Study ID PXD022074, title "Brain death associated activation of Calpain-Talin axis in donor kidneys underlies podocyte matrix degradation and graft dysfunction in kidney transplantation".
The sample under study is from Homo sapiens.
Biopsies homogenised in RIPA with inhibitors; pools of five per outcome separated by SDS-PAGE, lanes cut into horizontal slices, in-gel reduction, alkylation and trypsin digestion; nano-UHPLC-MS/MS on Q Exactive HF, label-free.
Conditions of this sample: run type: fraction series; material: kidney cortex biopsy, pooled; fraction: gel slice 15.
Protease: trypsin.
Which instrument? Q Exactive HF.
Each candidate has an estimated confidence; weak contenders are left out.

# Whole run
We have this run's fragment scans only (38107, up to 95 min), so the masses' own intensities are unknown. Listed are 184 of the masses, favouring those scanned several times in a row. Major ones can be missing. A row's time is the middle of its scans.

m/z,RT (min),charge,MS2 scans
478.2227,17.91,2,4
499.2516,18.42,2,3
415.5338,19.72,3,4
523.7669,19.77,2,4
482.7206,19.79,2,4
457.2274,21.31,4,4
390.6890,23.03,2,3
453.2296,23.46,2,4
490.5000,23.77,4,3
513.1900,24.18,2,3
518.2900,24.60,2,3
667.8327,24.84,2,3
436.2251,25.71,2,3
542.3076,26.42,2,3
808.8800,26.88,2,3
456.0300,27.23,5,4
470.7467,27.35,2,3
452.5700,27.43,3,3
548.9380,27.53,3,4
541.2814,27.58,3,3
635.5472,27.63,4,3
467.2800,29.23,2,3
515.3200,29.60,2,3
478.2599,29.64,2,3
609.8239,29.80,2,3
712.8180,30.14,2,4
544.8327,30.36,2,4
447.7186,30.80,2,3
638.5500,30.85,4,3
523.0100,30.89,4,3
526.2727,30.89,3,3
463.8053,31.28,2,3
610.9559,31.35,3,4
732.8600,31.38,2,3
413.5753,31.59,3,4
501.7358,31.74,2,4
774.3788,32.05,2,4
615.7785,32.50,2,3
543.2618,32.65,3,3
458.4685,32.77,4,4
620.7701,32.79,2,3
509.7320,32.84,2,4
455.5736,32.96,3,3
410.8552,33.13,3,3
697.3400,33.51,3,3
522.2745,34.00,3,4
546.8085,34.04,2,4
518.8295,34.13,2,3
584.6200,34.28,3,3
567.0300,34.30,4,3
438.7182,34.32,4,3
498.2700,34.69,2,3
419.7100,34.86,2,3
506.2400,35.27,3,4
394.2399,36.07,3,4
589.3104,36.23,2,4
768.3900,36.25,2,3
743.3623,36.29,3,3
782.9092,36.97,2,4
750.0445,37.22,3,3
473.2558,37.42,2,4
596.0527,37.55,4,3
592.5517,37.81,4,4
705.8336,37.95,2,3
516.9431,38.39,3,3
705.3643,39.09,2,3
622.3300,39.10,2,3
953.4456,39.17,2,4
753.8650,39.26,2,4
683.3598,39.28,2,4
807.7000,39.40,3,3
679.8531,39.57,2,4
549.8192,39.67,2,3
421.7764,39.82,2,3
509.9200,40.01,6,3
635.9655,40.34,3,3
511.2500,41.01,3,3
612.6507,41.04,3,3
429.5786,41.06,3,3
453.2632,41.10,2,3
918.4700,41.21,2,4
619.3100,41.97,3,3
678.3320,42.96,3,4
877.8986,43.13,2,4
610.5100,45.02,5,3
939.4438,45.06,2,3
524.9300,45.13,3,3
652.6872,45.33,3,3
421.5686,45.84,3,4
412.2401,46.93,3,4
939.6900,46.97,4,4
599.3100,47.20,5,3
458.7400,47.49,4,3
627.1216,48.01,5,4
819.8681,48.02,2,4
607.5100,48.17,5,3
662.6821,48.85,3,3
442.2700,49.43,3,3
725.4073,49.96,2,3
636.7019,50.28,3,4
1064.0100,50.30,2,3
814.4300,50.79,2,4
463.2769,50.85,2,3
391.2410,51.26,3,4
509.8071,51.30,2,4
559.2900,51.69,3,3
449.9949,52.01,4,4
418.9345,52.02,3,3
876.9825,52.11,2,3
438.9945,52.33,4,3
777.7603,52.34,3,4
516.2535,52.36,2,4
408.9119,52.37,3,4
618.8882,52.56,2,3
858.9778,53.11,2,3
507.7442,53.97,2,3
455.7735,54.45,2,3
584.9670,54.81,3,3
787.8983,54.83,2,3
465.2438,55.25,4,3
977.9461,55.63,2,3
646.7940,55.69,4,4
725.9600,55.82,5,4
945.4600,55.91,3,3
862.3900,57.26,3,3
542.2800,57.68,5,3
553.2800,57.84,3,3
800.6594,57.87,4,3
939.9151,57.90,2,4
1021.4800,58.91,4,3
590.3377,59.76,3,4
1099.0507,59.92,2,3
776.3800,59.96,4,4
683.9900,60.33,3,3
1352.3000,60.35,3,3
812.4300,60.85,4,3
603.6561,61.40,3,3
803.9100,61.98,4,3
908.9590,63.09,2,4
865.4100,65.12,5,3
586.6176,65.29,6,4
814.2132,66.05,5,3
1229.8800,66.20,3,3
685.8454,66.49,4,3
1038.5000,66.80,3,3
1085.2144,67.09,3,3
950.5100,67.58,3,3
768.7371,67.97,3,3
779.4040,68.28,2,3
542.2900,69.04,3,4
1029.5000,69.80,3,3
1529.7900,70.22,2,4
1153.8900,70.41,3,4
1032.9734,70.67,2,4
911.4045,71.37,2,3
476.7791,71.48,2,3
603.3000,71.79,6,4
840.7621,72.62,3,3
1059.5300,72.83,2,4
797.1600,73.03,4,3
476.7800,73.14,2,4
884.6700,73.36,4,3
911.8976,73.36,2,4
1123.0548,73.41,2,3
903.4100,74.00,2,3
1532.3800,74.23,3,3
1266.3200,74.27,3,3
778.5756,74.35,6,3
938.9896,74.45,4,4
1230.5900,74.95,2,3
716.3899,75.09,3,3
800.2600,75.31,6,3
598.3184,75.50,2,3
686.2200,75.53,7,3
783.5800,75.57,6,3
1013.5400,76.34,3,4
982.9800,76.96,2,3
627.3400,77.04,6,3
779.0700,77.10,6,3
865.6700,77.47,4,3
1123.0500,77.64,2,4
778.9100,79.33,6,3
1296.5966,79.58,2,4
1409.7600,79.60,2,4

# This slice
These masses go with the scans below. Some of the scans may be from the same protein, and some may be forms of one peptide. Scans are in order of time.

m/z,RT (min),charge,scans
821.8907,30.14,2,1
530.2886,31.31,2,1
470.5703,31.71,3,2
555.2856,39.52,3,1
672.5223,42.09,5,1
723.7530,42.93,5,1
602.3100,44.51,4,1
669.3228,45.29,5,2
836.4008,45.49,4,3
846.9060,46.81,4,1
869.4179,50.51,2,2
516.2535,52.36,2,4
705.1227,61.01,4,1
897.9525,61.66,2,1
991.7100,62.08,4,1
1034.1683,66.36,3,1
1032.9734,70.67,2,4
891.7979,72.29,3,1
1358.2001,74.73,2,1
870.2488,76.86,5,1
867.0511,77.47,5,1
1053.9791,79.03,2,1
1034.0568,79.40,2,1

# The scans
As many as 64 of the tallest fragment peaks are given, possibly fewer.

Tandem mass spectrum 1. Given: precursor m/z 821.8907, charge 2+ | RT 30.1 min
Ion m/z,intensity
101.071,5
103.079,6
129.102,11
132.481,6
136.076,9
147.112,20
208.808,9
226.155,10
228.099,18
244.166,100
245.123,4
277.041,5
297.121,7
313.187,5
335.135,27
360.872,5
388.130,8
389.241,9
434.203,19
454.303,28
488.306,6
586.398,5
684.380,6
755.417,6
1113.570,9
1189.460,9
Peak assignments: 129.102 y1-H2O | 147.112 y1 | 226.155 y2-H2O | 228.099 b2 | 244.166 y2 | 388.130 b3 | 454.303 y4 | 684.380 y6 | 755.417 y7 | 1113.570 y10 | 1189.460 b11
Best candidate: (+26)-NSC(cam)AADDKATEPLPK, 0.90
Protein: Glycine amidinotransferase, mitochondrial (GATM, P50440)

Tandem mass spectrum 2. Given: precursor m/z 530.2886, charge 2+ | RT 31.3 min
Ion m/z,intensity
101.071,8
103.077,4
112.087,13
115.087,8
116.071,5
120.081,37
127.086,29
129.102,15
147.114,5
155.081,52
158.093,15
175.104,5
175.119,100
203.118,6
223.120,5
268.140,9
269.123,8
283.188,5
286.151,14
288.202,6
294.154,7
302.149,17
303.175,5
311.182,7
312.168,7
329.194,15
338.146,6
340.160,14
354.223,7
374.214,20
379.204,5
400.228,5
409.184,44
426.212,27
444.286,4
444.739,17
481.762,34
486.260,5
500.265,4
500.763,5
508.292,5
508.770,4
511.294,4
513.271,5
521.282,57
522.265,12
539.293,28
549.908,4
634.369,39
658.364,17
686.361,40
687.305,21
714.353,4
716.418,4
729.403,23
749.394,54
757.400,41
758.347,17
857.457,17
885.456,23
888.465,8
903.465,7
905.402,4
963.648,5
Peak assignments: 101.071 imm(Q) | 112.087 imm(R-NH3) | 120.081 imm(F) | 127.086 a2 | 155.081 b2 | 158.093 y1-NH3 | 175.119 y1 | 283.188 a3 | 286.151 y2-NH3 | 294.154 b3-NH3 | 303.175 y2 | 311.182 b3 | 374.214 y3 | 379.204 b7++ | 409.184 b4-NH3 | 426.212 b4 | 444.739 y7-NH3++ | 481.762 y8++ | 521.282 y4 | 522.265 b5-NH3 | 539.293 b5 | 634.369 y5 | 658.364 a6 | 686.361 b6 | 729.403 a7 | 749.394 y6 | 757.400 b7 | 857.457 a8 | 885.456 b8 | 888.465 y7-NH3
Best candidate: (+26)-AGRDIFAQR, 0.90
Protein: Glycine amidinotransferase, mitochondrial (GATM, P50440)

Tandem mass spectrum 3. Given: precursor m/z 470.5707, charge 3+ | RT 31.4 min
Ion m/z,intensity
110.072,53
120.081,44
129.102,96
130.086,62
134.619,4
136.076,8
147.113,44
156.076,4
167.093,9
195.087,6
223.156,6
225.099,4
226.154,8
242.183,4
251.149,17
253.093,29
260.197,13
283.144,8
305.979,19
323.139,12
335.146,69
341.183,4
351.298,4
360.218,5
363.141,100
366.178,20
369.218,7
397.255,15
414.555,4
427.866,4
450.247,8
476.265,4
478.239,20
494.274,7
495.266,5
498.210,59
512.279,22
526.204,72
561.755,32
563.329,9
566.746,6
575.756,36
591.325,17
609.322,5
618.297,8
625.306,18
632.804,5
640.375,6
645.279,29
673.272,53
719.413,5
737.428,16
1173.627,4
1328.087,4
Peak assignments: 110.072 imm(H) | 120.081 imm(F) | 129.102 y1-H2O | 130.086 y1-NH3 | 136.076 imm(Y) | 147.113 y1 | 167.093 internal GH-CO | 195.087 internal GH | 223.156 internal HL-CO | 225.099 internal DH-CO | 226.154 internal PK | 251.149 internal HL | 253.093 internal DH | 260.197 y2 | 335.146 a4 | 341.183 internal PKD | 363.141 b4 | 366.178 internal DHL | 369.218 y6++ | 397.255 y3 | 478.239 internal PKDH | 494.274 y4-H2O | 498.210 a5 | 512.279 y4 | 526.204 b5 | 566.746 b10-H2O++ | 575.756 b10++ | 591.325 internal PKDHL | 640.375 y5 | 645.279 a6 | 673.272 b6 | 719.413 y6-H2O | 737.428 y6
Best candidate: (pyro)-QGGHYFPKDHLK, 0.99
Protein: Glycine amidinotransferase, mitochondrial (GATM, P50440)

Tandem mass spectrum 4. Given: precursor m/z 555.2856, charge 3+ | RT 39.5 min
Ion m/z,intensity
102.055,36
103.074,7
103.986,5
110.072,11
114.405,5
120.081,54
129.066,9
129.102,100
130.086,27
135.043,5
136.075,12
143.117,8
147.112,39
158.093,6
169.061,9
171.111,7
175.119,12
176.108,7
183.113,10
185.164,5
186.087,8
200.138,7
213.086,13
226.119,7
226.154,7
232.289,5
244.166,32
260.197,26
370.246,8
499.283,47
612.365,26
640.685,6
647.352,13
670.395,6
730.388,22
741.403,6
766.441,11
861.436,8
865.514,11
Peak assignments: 102.055 imm(E) | 129.102 y1-H2O | 130.086 y1-NH3 | 147.112 y1 | 183.113 b2-NH3 | 200.138 b2 | 244.166 y4++ | 260.197 y2 | 370.246 b4 | 499.283 b5 | 612.365 b6 | 647.352 y5 | 730.388 y6-CH4SO | 741.403 b7
Best candidate: KAVAEIEEM(ox)C(cam)NILK, 0.99
Protein: Glycine amidinotransferase, mitochondrial (GATM, P50440)

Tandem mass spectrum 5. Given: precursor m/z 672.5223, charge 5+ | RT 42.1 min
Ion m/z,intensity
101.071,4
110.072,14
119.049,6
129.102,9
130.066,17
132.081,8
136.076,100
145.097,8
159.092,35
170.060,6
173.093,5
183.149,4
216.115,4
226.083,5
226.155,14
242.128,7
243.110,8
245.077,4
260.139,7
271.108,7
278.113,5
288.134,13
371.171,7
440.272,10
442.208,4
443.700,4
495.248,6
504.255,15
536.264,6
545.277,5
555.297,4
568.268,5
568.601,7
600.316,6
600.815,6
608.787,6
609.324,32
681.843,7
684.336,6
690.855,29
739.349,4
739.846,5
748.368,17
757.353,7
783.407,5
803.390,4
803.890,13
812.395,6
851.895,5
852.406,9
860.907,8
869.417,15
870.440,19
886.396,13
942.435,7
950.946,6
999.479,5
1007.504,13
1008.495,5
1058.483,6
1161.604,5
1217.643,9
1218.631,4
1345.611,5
Peak assignments: 101.071 imm(Q) | 110.072 imm(H) | 129.102 y1-H2O | 136.076 imm(Y) | 145.097 internal TA-CO | 159.092 imm(W) | 173.093 internal TA | 226.155 internal PK | 243.110 internal NQ | 245.077 internal DE | 260.139 a2 | 278.113 internal YN | 288.134 b2 | 371.171 b3-H2O | 440.272 y3 | 442.208 b4-H2O | 495.248 y8-H2O++ | 504.255 y8++ | 555.297 y4 | 600.316 y10-H2O++ | 600.815 y10-NH3++ | 608.787 b11++ | 609.324 y10++ | 681.843 y11-H2O++ | 684.336 y5 | 690.855 y11++ | 739.846 y12-NH3++ | 748.368 y12++ | 783.407 y6 | 803.390 y13-H2O++ | 803.890 y13-NH3++ | 812.395 y13++ | 860.907 y14-NH3++ | 869.417 y14++ | 870.440 y7 | 942.435 y15-NH3++ | 950.946 y15++ | 1007.504 y8 | 1217.643 y10 | 1345.611 b12
Best candidate: WTTAPKPTM(ox)ADELYNQDYPIHSVEDRHK, 0.99
Protein: Glycine amidinotransferase, mitochondrial (GATM, P50440)

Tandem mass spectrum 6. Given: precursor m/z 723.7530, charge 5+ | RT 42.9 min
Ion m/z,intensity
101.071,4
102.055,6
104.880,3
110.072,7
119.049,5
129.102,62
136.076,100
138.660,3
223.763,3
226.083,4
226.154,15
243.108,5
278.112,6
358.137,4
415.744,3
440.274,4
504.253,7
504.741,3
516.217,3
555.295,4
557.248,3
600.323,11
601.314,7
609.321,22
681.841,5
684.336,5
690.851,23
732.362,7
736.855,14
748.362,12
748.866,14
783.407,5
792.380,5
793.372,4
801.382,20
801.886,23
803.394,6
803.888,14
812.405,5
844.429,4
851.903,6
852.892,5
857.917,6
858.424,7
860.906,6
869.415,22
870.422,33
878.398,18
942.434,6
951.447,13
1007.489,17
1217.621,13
Compared with scan 5, this peptide measures about 256.15 Da heavier. The peaks in common include scan 5's y8, y8++, y10, y10++, y11++, y12++, y13++ and y14++. Shifted by that mass, divided by the ion's charge: that scan's b11++ to 736.855 (b14++ here).
Peak assignments: 101.071 a2 | 102.055 imm(E) | 110.072 imm(H) | 129.102 y1-H2O | 136.076 imm(Y) | 226.154 internal PK | 243.108 internal NQ | 278.112 internal YN | 358.137 internal NQD | 440.274 y3 | 504.253 y8++ | 555.295 y4 | 600.323 y10-H2O++ | 609.321 y10++ | 681.841 y11-H2O++ | 684.336 y5 | 690.851 y11++ | 736.855 b14++ | 748.362 y12++ | 748.866 y12++ iso1 | 783.407 y6 | 792.380 b15-H2O++ | 801.382 b15++ | 801.886 b15++ iso1 | 803.394 y13-H2O++ | 803.888 y13-NH3++ | 812.405 y13++ | 857.917 b16++ | 858.424 b16++ iso1 | 860.906 y14-NH3++ | 869.415 y14++ | 942.434 y15-NH3++ | 1007.489 y8 | 1217.621 y10
Best candidate: GAKWTTAPKPTM(ox)ADELYNQDYPIHSVEDRHK, 0.85; else another sequence or form, 0.15
Protein: Glycine amidinotransferase, mitochondrial (GATM, P50440)

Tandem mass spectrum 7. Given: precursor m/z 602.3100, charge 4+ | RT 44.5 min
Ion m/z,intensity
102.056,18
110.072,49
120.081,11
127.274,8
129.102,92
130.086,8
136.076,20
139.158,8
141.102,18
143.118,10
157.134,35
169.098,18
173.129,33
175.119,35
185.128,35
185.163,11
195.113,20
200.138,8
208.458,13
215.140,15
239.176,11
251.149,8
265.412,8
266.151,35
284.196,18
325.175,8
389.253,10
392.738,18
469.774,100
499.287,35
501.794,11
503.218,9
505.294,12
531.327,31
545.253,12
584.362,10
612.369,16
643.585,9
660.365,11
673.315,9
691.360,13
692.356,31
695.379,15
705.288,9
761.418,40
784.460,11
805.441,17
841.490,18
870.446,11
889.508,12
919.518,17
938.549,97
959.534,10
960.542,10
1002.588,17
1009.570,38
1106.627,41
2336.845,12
Compared with scan 4, this peptide measures about 742.38 Da heavier. The peaks in common include that scan's b2, b5 and b6. Moved by the same mass: scan 4's y1 to 889.508 (y8 here), y2 to 1002.588 (y9 here).
Peak assignments: 102.056 imm(E) | 141.102 b3-H2O++ | 175.119 y1 | 200.138 b2 | 499.287 b5 | 501.794 y9++ | 531.327 y5 | 612.369 b6 | 660.365 y6 | 695.379 y12++ | 761.418 y7 | 870.446 b8 | 889.508 y8 | 1002.588 y9
Best candidate: KAVAEIEEM(ox)C(cam)NILKTEGVTVR, 0.90
Protein: Glycine amidinotransferase, mitochondrial (GATM, P50440)

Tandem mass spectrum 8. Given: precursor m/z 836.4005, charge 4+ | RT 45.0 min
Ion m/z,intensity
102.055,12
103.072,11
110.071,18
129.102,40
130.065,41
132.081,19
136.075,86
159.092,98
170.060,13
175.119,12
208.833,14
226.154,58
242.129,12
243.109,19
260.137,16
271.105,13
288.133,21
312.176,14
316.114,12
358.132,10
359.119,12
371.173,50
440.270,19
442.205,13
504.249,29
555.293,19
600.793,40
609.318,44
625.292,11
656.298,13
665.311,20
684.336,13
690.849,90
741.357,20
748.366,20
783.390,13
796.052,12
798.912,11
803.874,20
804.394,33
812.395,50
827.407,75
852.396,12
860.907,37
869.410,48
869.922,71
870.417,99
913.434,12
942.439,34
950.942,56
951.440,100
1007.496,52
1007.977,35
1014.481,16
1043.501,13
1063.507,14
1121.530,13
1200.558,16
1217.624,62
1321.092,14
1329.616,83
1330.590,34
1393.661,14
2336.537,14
Against scan 5, the neutral mass is about 16.00 Da lighter. Shared peaks include that scan's y8++, y10, y10++, y11++, y12++, y13++, y14++ and y15++. Shifted by that mass, divided by the ion's charge: scan 5's b11++ to 600.793, b12 to 1329.616.
Peak assignments: 102.055 imm(E) | 110.071 imm(H) | 129.102 y1-H2O | 136.075 imm(Y) | 159.092 imm(W) | 226.154 internal PK | 243.109 internal NQ | 260.137 a2 | 288.133 b2 | 316.114 internal ADE | 358.132 internal NQD | 371.173 b3-H2O | 440.270 y3 | 442.205 b4-H2O | 504.249 y8++ | 555.293 y4 | 600.793 b11++ | 609.318 y10++ | 656.298 b12-H2O++ | 665.311 b12++ | 684.336 y5 | 690.849 y11++ | 748.366 y12++ | 783.390 y6 | 803.874 y13-NH3++ | 812.395 y13++ | 860.907 y14-NH3++ | 869.410 y14++ | 942.439 y15-NH3++ | 950.942 y15++ | 951.440 y15++ iso1 | 1007.496 y8 | 1014.481 b9 | 1063.507 y17-NH3++ | 1200.558 b11 | 1217.624 y10 | 1321.092 y22-NH3++ | 1329.616 b12 | 1393.661 y23++
Best candidate: WTTAPKPTMADELYNQDYPIHSVEDRHK, 0.99
Protein: Glycine amidinotransferase, mitochondrial (GATM, P50440)

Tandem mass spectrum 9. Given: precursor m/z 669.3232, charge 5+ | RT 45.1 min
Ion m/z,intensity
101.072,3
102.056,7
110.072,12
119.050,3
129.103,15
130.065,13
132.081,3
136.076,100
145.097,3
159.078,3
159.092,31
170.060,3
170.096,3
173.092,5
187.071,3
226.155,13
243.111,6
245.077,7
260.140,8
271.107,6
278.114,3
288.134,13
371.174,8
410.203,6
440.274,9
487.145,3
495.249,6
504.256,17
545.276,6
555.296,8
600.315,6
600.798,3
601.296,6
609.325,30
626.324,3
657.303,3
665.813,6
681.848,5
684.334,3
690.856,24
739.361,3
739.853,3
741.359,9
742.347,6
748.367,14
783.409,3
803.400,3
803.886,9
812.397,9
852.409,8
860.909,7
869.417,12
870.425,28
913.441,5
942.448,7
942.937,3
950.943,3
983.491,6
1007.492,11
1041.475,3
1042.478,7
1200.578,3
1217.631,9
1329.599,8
The same neutral mass as scan 8, in a different charge state and at about the same time. The peaks in common include scan 8's y8++, y10, y10++, y11++, y12++, y13++, y14++ and y15++.
Peak assignments: 101.072 imm(Q) | 102.056 imm(E) | 110.072 imm(H) | 129.103 y1-H2O | 136.076 imm(Y) | 145.097 internal TA-CO | 159.092 imm(W) | 173.092 internal TA | 187.071 internal AD | 226.155 internal PK | 243.111 internal NQ | 245.077 internal DE | 260.140 a2 | 278.114 internal YN | 288.134 b2 | 371.174 b3-H2O | 440.274 y3 | 495.249 y8-H2O++ | 504.256 y8++ | 555.296 y4 | 600.315 y10-H2O++ | 600.798 b11++ | 609.325 y10++ | 681.848 y11-H2O++ | 684.334 y5 | 690.856 y11++ | 739.361 y12-H2O++ | 739.853 y12-NH3++ | 748.367 y12++ | 783.409 y6 | 803.400 b14++ | 803.886 y13-NH3++ | 812.397 y13++ | 860.909 y14-NH3++ | 869.417 y14++ | 870.425 y7 | 942.448 y15-NH3++ | 950.943 y15++ | 1007.492 y8 | 1200.578 b11 | 1217.631 y10 | 1329.599 b12
Best candidate: WTTAPKPTMADELYNQDYPIHSVEDRHK, 0.99
Protein: Glycine amidinotransferase, mitochondrial (GATM, P50440)

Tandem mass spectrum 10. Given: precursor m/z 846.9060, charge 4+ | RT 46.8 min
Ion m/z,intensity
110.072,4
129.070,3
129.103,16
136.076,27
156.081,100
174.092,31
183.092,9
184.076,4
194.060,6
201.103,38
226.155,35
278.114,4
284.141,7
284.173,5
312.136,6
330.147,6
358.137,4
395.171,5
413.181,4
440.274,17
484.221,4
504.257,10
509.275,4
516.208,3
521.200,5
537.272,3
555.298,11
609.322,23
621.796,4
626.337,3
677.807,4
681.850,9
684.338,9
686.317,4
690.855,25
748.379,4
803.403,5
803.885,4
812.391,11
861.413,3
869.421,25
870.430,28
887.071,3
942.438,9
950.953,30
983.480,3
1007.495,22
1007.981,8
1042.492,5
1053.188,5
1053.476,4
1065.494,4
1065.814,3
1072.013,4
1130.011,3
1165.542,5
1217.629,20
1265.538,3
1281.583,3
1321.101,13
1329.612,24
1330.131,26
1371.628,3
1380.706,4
Relative to scan 9, the neutral mass is about 42.02 Da heavier. The peaks in common include that scan's y8++, y10, y10++, y11++, y12++, y13++, y14++ and y15++. Moved by the same mass, divided by the ion's charge: that scan's b2 to 330.147, b11++ to 621.796, b12 to 1371.628.
Peak assignments: 110.072 imm(H) | 129.103 y1-H2O | 136.076 imm(Y) | 201.103 a1 | 226.155 internal PK | 278.114 internal YN | 284.173 y2 | 312.136 b2-H2O | 330.147 b2 | 358.137 internal NQD | 413.181 b3-H2O | 440.274 y3 | 484.221 b4-H2O | 504.257 y8++ | 521.200 internal YNQD | 555.298 y4 | 609.322 y10++ | 621.796 b11++ | 626.337 internal PKPTMA | 677.807 b12-NH3++ | 681.850 y11-H2O++ | 684.338 y5 | 686.317 b12++ | 690.855 y11++ | 748.379 y12++ | 803.403 y13-H2O++ | 803.885 y13-NH3++ | 812.391 y13++ | 869.421 y14++ | 870.430 y7 | 942.438 y15-NH3++ | 950.953 y15++ | 1007.495 y8 | 1072.013 y17++ | 1217.629 y10 | 1321.101 y22-NH3++ | 1329.612 y22++ | 1371.628 b12 | 1380.706 y11
Best candidate: (ac)-WTTAPKPTMADELYNQDYPIHSVEDRHK, 0.85; else another sequence or form, 0.15
Protein: Glycine amidinotransferase, mitochondrial (GATM, P50440)

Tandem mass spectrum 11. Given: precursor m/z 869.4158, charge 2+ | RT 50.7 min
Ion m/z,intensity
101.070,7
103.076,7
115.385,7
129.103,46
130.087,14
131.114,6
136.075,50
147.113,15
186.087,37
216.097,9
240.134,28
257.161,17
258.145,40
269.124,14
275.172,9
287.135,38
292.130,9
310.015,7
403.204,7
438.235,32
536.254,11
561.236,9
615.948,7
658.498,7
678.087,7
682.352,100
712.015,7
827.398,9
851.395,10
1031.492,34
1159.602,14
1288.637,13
Peak assignments: 101.070 imm(Q) | 129.103 y1-H2O | 130.087 y1-NH3 | 136.075 imm(Y) | 147.113 y1 | 186.087 b2 | 216.097 internal NT | 257.161 y2-H2O | 258.145 y2-NH3 | 269.124 b3-H2O | 275.172 y2 | 287.135 b3 | 292.130 internal YQ | 438.235 y3 | 536.254 internal PFYQ | 561.236 b5-H2O | 682.352 y5 | 1031.492 y7 | 1159.602 y8 | 1288.637 y9
Best candidate: ANTYEKYWPFYQK, 0.99
Protein: Glycine amidinotransferase, mitochondrial (GATM, P50440)

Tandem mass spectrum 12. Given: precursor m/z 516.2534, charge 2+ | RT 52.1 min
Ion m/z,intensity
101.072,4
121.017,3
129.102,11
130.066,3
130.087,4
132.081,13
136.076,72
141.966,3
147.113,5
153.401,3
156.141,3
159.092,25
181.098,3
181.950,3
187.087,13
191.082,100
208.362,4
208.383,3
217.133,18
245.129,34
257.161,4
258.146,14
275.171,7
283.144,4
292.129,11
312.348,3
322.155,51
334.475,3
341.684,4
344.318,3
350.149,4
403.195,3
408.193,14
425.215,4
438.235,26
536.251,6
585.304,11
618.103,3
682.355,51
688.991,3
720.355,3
Against scan 11, this peptide measures about 706.32 Da lighter. Shared peaks include scan 11's y1, y2, y3 and y5.
Peak assignments: 101.072 imm(Q) | 129.102 y1-H2O | 130.087 y1-NH3 | 136.076 imm(Y) | 147.113 y1 | 159.092 imm(W) | 217.133 internal PF-CO | 245.129 internal PF | 257.161 y2-H2O | 258.146 y2-NH3 | 275.171 y2 | 292.129 internal YQ | 322.155 a2 | 341.684 y5++ | 350.149 b2 | 408.193 internal PFY | 438.235 y3 | 536.251 internal PFYQ | 585.304 y4 | 682.355 y5
Best candidate: YWPFYQK, 0.99
Protein: Glycine amidinotransferase, mitochondrial (GATM, P50440)

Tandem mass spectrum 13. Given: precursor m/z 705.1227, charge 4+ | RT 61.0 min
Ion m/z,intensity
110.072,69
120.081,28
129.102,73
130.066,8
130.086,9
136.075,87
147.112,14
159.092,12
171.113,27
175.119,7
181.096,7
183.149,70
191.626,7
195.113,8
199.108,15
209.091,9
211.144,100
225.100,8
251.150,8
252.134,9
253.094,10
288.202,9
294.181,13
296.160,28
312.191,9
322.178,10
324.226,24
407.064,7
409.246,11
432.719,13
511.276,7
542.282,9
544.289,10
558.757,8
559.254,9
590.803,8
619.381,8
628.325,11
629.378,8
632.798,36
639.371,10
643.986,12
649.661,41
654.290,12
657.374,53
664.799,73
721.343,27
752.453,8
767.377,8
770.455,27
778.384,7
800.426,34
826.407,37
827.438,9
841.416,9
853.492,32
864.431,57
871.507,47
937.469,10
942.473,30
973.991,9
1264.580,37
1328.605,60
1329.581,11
Peak assignments: 110.072 imm(H) | 120.081 b3-H2O++ | 129.102 y1-H2O | 130.086 y1-NH3 | 147.112 y1 | 159.092 imm(W) | 171.113 internal TP-CO | 181.096 internal TP-H2O | 183.149 internal PI-CO | 195.113 internal PP | 199.108 internal TP | 211.144 internal PI | 225.100 internal DH-CO | 253.094 internal DH | 294.181 internal ITP-H2O | 296.160 internal TPP | 312.191 internal ITP | 324.226 internal PII | 409.246 internal ITPP | 432.719 y7++ | 544.289 b5 | 558.757 y9++ | 559.254 y9++ iso1 | 619.381 internal PPTPII | 629.378 a6 | 632.798 y11-CH4SO++ | 639.371 b6-H2O | 649.661 y17+++ | 654.290 y5 | 657.374 b6 | 664.799 y11++ | 721.343 y12++ | 752.453 b7-H2O | 767.377 y6 | 770.455 b7 | 800.426 y7-CH4SO | 826.407 y14++ | 853.492 b8-H2O | 864.431 y7 | 871.507 b8 | 973.991 y17++ | 1328.605 y11
Best candidate: KAGWTIITPPTPIIPDDHPLWM(ox)SSK, 0.99
Protein: Glycine amidinotransferase, mitochondrial (GATM, P50440)

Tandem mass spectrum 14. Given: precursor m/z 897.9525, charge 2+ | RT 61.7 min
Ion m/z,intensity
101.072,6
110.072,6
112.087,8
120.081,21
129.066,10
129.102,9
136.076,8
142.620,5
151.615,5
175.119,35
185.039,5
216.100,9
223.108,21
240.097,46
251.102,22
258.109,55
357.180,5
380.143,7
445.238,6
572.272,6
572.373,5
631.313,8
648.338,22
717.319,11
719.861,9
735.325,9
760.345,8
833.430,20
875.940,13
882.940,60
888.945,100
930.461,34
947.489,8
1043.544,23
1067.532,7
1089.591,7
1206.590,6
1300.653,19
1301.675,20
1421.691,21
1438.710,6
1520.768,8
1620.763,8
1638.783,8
Peak assignments: 101.072 imm(Q) | 112.087 imm(R-NH3) | 136.076 imm(Y) | 175.119 y1 | 240.097 b2-H2O | 258.109 b2 | 357.180 b3 | 445.238 y3-NH3 | 572.272 b5 | 631.313 y4-NH3 | 648.338 y4 | 717.319 b6-H2O | 719.861 y11++ | 735.325 b6 | 760.345 y5-NH3 | 833.430 y13++ | 888.945 parent-H2O++ | 930.461 y7-NH3 | 947.489 y7 | 1043.544 y8-NH3 | 1206.590 y9-NH3 | 1421.691 y11-NH3 | 1438.710 y11 | 1520.768 y12-NH3 | 1620.763 b13
Best candidate: (ac)-SQVTNYLGIEWMRR, 0.90
Protein: Glycine amidinotransferase, mitochondrial (GATM, P50440)

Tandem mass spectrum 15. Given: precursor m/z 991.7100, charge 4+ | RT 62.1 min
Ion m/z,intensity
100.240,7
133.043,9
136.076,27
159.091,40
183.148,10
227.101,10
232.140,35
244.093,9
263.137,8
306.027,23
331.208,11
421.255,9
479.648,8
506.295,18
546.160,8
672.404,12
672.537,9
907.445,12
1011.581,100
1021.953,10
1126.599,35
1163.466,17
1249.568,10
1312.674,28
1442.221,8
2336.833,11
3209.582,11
Peak assignments: 133.043 imm(C(cam)) | 136.076 imm(Y) | 159.091 imm(W) | 227.101 internal EP | 232.140 y2 | 244.093 internal NE | 331.208 y3 | 506.295 y9++ | 672.404 y6 | 1011.581 y9 | 1126.599 y10 | 1163.466 b11 | 1312.674 y11
Best candidate: NSC(cam)AADDKATEPLPKDC(cam)PVSSYNEWDPLEEVIVGR with an M+2 precursor, 0.40; else NSC(cam)AADDKATEPLPKDC(cam)PVSSYN(deam)EWDPLEEVIVGR with an M+1 precursor, 0.15; else another sequence or form, 0.45
Protein: Glycine amidinotransferase, mitochondrial (GATM, P50440), if the peptide is right

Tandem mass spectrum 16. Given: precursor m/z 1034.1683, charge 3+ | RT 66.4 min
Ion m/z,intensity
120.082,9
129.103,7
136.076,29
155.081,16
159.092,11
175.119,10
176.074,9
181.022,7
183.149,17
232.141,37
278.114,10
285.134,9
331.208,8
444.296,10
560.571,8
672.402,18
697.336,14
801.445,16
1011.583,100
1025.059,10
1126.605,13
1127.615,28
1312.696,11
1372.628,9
Peak assignments: 136.076 imm(Y) | 155.081 b2-H2O | 159.092 imm(W) | 175.119 y1 | 232.141 y2 | 278.114 internal YN | 331.208 y3 | 444.296 y4 | 672.402 y6 | 697.336 internal PKDC(cam)PV | 801.445 y7 | 1011.583 y9 | 1126.605 y10 | 1312.696 y11
Best candidate: ATEPLPKDC(cam)PVSSYNEWDPLEEVIVGR, 0.90
Protein: Glycine amidinotransferase, mitochondrial (GATM, P50440)

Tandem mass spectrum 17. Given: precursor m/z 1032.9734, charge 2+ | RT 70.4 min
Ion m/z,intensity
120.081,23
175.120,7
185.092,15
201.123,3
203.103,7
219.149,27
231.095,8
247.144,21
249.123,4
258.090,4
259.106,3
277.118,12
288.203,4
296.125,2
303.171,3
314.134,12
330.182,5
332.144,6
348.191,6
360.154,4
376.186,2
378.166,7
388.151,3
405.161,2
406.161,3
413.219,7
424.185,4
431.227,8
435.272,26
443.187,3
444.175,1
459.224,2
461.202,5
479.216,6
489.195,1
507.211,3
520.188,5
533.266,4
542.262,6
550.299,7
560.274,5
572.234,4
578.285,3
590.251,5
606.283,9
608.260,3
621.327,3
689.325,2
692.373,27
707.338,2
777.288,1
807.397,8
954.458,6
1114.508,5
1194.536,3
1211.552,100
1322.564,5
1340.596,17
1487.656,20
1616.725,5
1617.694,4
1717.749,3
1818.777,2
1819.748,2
Peak assignments: 120.081 imm(F) | 175.120 y1 | 185.092 internal TT-H2O | 201.123 internal VT | 203.103 internal TT | 219.149 a2 | 231.095 internal TE | 247.144 b2 | 249.123 internal EF-CO | 258.090 internal PC(cam) | 259.106 internal EF-H2O | 277.118 internal EF | 288.203 y2 | 314.134 internal TTE-H2O | 330.182 b3-H2O | 332.144 internal TTE | 348.191 b3 | 360.154 internal TEF-H2O | 376.186 internal DFI | 378.166 internal TEF | 388.151 internal EFE-H2O | 405.161 internal PC(cam)F | 406.161 internal EFE | 431.227 b4-H2O | 435.272 y3 | 479.216 internal TTEF | 507.211 internal TEFE | 520.188 internal PC(cam)FD | 533.266 y4-NH3 | 550.299 y4 | 560.274 b5-H2O | 578.285 b5 | 606.283 y10++ | 621.327 y5 | 692.373 y6 | 707.338 b6-H2O | 807.397 y7 | 954.458 y8 | 1114.508 y9 | 1194.536 y10-NH3 | 1211.552 y10 | 1322.564 y11-H2O | 1340.596 y11 | 1487.656 y12 | 1616.725 y13 | 1717.749 y14 | 1818.777 y15
Best candidate: FVTTEFEPC(cam)FDAADFIR, 0.99
Protein: Glycine amidinotransferase, mitochondrial (GATM, P50440)

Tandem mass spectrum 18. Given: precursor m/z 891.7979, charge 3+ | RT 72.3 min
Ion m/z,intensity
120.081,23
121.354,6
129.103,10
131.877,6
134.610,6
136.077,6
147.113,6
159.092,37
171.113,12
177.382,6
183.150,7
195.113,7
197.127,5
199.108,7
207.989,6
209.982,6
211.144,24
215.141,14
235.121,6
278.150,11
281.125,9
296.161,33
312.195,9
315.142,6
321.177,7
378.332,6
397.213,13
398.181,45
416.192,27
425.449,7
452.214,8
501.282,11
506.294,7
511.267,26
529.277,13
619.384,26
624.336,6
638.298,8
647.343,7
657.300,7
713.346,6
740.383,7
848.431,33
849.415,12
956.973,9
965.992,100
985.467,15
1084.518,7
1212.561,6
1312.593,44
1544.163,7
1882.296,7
Peak assignments: 129.103 y1-H2O | 147.113 y1 | 159.092 imm(W) | 171.113 internal TP-CO | 183.150 internal PI-CO | 195.113 internal PP | 197.127 internal TI-H2O | 199.108 internal TP | 211.144 internal PI | 215.141 internal TI | 235.121 internal HP | 278.150 internal TPP-H2O | 296.161 internal TPP | 315.142 b3 | 321.177 y3 | 398.181 b4-H2O | 416.192 b4 | 452.214 y4 | 501.282 a5 | 506.294 internal PPTPI | 511.267 b5-H2O | 529.277 b5 | 619.384 internal PPTPII | 638.298 y5 | 713.346 y12++ | 848.431 y7 | 956.973 y17-H2O++ | 965.992 y17++ | 1312.593 y11
Best candidate: AGWTIITPPTPIIPDDHPLWMSSK, 0.90
Protein: Glycine amidinotransferase, mitochondrial (GATM, P50440)

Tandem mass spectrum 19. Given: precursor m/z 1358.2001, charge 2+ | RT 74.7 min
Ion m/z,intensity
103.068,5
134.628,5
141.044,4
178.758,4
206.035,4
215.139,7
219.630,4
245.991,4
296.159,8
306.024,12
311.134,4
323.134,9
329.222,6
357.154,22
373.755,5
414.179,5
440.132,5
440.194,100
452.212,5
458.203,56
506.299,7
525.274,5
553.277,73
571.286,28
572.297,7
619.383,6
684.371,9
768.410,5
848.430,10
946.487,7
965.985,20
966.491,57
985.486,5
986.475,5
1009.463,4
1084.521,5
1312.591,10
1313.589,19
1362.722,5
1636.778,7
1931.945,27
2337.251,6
Peak assignments: 215.139 internal TI | 296.159 internal TPP | 357.154 b3 | 440.194 b4-H2O | 452.212 y4 | 458.203 b4 | 553.277 b5-H2O | 571.286 b5 | 684.371 b6 | 848.430 y7 | 965.985 y17++ | 985.486 y8 | 1312.591 y11
Best candidate: (ac)-AGWTIITPPTPIIPDDHPLWMSSK, 0.40; else another sequence or form, 0.60
Protein: Glycine amidinotransferase, mitochondrial (GATM, P50440), if the peptide is right

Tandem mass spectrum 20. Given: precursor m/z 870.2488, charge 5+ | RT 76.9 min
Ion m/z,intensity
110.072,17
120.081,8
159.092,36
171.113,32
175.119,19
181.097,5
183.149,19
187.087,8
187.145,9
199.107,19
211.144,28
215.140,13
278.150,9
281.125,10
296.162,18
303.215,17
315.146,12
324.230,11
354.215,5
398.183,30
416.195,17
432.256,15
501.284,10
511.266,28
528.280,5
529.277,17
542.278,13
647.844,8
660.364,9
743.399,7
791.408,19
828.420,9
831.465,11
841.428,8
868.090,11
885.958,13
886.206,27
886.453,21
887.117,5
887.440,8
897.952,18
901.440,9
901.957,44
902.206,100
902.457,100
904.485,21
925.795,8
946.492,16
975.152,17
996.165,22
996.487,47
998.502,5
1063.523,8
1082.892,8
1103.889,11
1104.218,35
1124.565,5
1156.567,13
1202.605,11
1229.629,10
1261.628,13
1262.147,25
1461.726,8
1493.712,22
Peak assignments: 110.072 imm(H) | 159.092 imm(W) | 175.119 y1 | 278.150 internal TPP-H2O | 296.162 internal TPP | 303.215 y2 | 315.146 b3 | 324.230 internal PII | 398.183 b4-H2O | 416.195 b4 | 432.256 y3 | 501.284 a5 | 511.266 b5-H2O | 529.277 b5 | 660.364 y5 | 743.399 b7 | 791.408 y6 | 841.428 y20+++ | 887.117 y21+++ | 904.485 y7 | 946.492 y15++ | 996.165 y24+++ | 1063.523 y17++ | 1103.889 y27+++ | 1104.218 y27+++ iso1 | 1124.565 y18-CH4SO++ | 1156.567 y18++ | 1229.629 y20-CH4SO++ | 1261.628 y20++ | 1461.726 y24-CH4SO++ | 1493.712 y24++
Best candidate: AGWTIITPPTPIIPDDHPLWM(ox)SSK(ac)WLSMNVLMLDEKR, 0.25; else AGWTIITPPTPIIPDDHPLWMSSK(ac)WLSM(ox)NVLMLDEKR, 0.10; else another sequence or form, 0.65
Protein: Glycine amidinotransferase, mitochondrial (GATM, P50440), if the peptide is right

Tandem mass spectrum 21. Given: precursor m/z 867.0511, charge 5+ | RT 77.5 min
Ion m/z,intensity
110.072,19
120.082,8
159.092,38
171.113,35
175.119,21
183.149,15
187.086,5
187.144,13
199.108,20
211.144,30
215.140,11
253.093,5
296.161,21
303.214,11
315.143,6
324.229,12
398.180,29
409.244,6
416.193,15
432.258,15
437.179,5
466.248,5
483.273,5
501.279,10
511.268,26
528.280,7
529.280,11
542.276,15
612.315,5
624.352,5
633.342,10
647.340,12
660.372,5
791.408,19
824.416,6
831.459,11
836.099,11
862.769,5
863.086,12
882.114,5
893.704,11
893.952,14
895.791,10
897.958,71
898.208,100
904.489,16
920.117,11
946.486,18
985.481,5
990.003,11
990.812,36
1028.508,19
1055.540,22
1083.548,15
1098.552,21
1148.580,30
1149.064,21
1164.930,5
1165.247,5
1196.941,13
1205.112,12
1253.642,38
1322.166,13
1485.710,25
Relative to scan 18, this peptide measures about 1657.85 Da heavier. Shared peaks include that scan's b3, b4 and b5.
Peak assignments: 110.072 imm(H) | 159.092 imm(W) | 171.113 internal TP-CO | 175.119 y1 | 183.149 internal PI-CO | 187.144 internal TI-CO | 199.108 internal TP | 211.144 internal PI | 215.140 internal TI | 253.093 internal DH | 296.161 internal TPP | 303.214 y2 | 315.143 b3 | 324.229 internal PII | 398.180 b4-H2O | 409.244 internal ITPP | 416.193 b4 | 432.258 y3 | 501.279 a5 | 511.268 b5-H2O | 529.280 b5 | 624.352 b6-H2O | 660.372 y5 | 791.408 y6 | 836.099 y20+++ | 904.489 y7 | 920.117 y22+++ | 946.486 y15++ | 990.003 y16++ | 990.812 y24+++ | 1028.508 b27+++ | 1055.540 y17++ | 1098.552 y27+++ | 1148.580 y18++ | 1196.941 y30+++ | 1205.112 y19++ | 1253.642 y20++ | 1322.166 y21++ | 1485.710 y24++
Best candidate: AGWTIITPPTPIIPDDHPLWMSSK(ac)WLSMNVLMLDEKR, 0.55; else another sequence or form, 0.45
Protein: Glycine amidinotransferase, mitochondrial (GATM, P50440), if the peptide is right

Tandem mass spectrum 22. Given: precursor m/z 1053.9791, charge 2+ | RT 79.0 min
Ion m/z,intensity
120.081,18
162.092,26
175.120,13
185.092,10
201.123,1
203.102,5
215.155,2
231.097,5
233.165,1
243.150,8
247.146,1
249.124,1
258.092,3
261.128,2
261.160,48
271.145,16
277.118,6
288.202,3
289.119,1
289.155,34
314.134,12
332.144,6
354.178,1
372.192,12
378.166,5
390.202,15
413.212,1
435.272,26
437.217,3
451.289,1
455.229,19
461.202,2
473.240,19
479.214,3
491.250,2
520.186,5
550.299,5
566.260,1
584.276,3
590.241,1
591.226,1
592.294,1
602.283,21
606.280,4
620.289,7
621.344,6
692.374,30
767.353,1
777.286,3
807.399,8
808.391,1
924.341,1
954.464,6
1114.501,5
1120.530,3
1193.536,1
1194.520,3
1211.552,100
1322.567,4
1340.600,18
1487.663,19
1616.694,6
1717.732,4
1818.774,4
Relative to scan 17, this peptide measures about 42.01 Da heavier. The peaks in common include scan 17's y7, y8, y9, y10, y10++, y11, y12 and y13. Shifted by that mass: scan 17's b2 to 289.155, b3 to 390.202, b5 to 620.289.
Peak assignments: 120.081 imm(F) | 162.092 a1 | 175.120 y1 | 185.092 internal TT-H2O | 201.123 internal VT | 203.102 internal TT | 231.097 internal TE | 249.124 internal EF-CO | 258.092 internal PC(cam) | 261.160 a2 | 271.145 b2-H2O | 277.118 internal EF | 288.202 y2 | 289.155 b2 | 314.134 internal TTE-H2O | 332.144 internal TTE | 372.192 b3-H2O | 378.166 internal TEF | 390.202 b3 | 435.272 y3 | 473.240 b4-H2O | 479.214 internal TTEF | 491.250 b4 | 520.186 internal PC(cam)FD | 550.299 y4 | 591.226 internal PC(cam)FDA | 592.294 a5 | 602.283 b5-H2O | 606.280 y10++ | 620.289 b5 | 692.374 y6 | 767.353 b6 | 807.399 y7 | 954.464 y8 | 1114.501 y9 | 1193.536 y10-H2O | 1194.520 y10-NH3 | 1211.552 y10 | 1340.600 y11 | 1487.663 y12 | 1616.694 y13
Best candidate: (ac)-FVTTEFEPC(cam)FDAADFIR, 0.85; else another sequence or form, 0.15
Protein: Glycine amidinotransferase, mitochondrial (GATM, P50440)

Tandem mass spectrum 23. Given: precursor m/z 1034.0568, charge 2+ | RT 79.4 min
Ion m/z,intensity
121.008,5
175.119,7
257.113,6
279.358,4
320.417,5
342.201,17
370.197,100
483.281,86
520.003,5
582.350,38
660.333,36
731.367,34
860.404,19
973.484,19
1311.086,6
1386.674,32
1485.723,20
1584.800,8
Peak assignments: 175.119 y1 | 257.113 b2 | 342.201 a3 | 370.197 b3 | 483.281 b4 | 582.350 b5 | 660.333 y5 | 731.367 y6 | 860.404 y7 | 973.484 y8 | 1386.674 y12 | 1485.723 y13 | 1584.800 y14
Best candidate: (fo)-DILIVVGNEIIEAPMAWR, 0.90
Protein: Glycine amidinotransferase, mitochondrial (GATM, P50440)

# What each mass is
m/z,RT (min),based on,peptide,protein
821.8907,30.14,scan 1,(+26)-NSC(cam)AADDKATEPLPK,GATM
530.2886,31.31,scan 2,(+26)-AGRDIFAQR,GATM
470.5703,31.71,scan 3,(pyro)-QGGHYFPKDHLK,GATM
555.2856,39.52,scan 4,KAVAEIEEM(ox)C(cam)NILK,GATM
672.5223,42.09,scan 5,WTTAPKPTM(ox)ADELYNQDYPIHSVEDRHK,GATM
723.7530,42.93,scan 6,GAKWTTAPKPTM(ox)ADELYNQDYPIHSVEDRHK,GATM
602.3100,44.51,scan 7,KAVAEIEEM(ox)C(cam)NILKTEGVTVR,GATM
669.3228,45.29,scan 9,WTTAPKPTMADELYNQDYPIHSVEDRHK,GATM
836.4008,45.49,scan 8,WTTAPKPTMADELYNQDYPIHSVEDRHK,GATM
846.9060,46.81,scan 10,(ac)-WTTAPKPTMADELYNQDYPIHSVEDRHK,GATM
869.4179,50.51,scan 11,ANTYEKYWPFYQK,GATM
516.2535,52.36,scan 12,YWPFYQK,GATM
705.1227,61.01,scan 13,KAGWTIITPPTPIIPDDHPLWM(ox)SSK,GATM
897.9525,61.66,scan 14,(ac)-SQVTNYLGIEWMRR,GATM
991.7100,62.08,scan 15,NSC(cam)AADDKATEPLPKDC(cam)PVSSYNEWDPLEEVIVGR with an M+2 precursor (only a guess),"GATM, if the peptide is right"
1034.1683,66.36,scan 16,ATEPLPKDC(cam)PVSSYNEWDPLEEVIVGR,GATM
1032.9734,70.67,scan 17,FVTTEFEPC(cam)FDAADFIR,GATM
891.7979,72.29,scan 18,AGWTIITPPTPIIPDDHPLWMSSK,GATM
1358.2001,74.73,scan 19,(ac)-AGWTIITPPTPIIPDDHPLWMSSK (only a guess),"GATM, if the peptide is right"
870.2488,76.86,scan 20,AGWTIITPPTPIIPDDHPLWM(ox)SSK(ac)WLSMNVLMLDEKR (only a guess),"GATM, if the peptide is right"
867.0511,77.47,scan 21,AGWTIITPPTPIIPDDHPLWMSSK(ac)WLSMNVLMLDEKR (uncertain),"GATM, if the peptide is right"
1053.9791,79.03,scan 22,(ac)-FVTTEFEPC(cam)FDAADFIR,GATM
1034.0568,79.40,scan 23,(fo)-DILIVVGNEIIEAPMAWR,GATM

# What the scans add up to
- Scans 1, 2, 3, 4, 5, 6, 7, 8, 9, 10, 11, 12, 13, 14, 16, 17, 18, 22 and 23: 15 peptides of Glycine amidinotransferase, mitochondrial (GATM, P50440). These scans cover residues 48-82, 97-142, 170-187, 207-237, 244-283 and 332-356 of its 423 residues. Scans 15, 19, 20 and 21 may belong here too.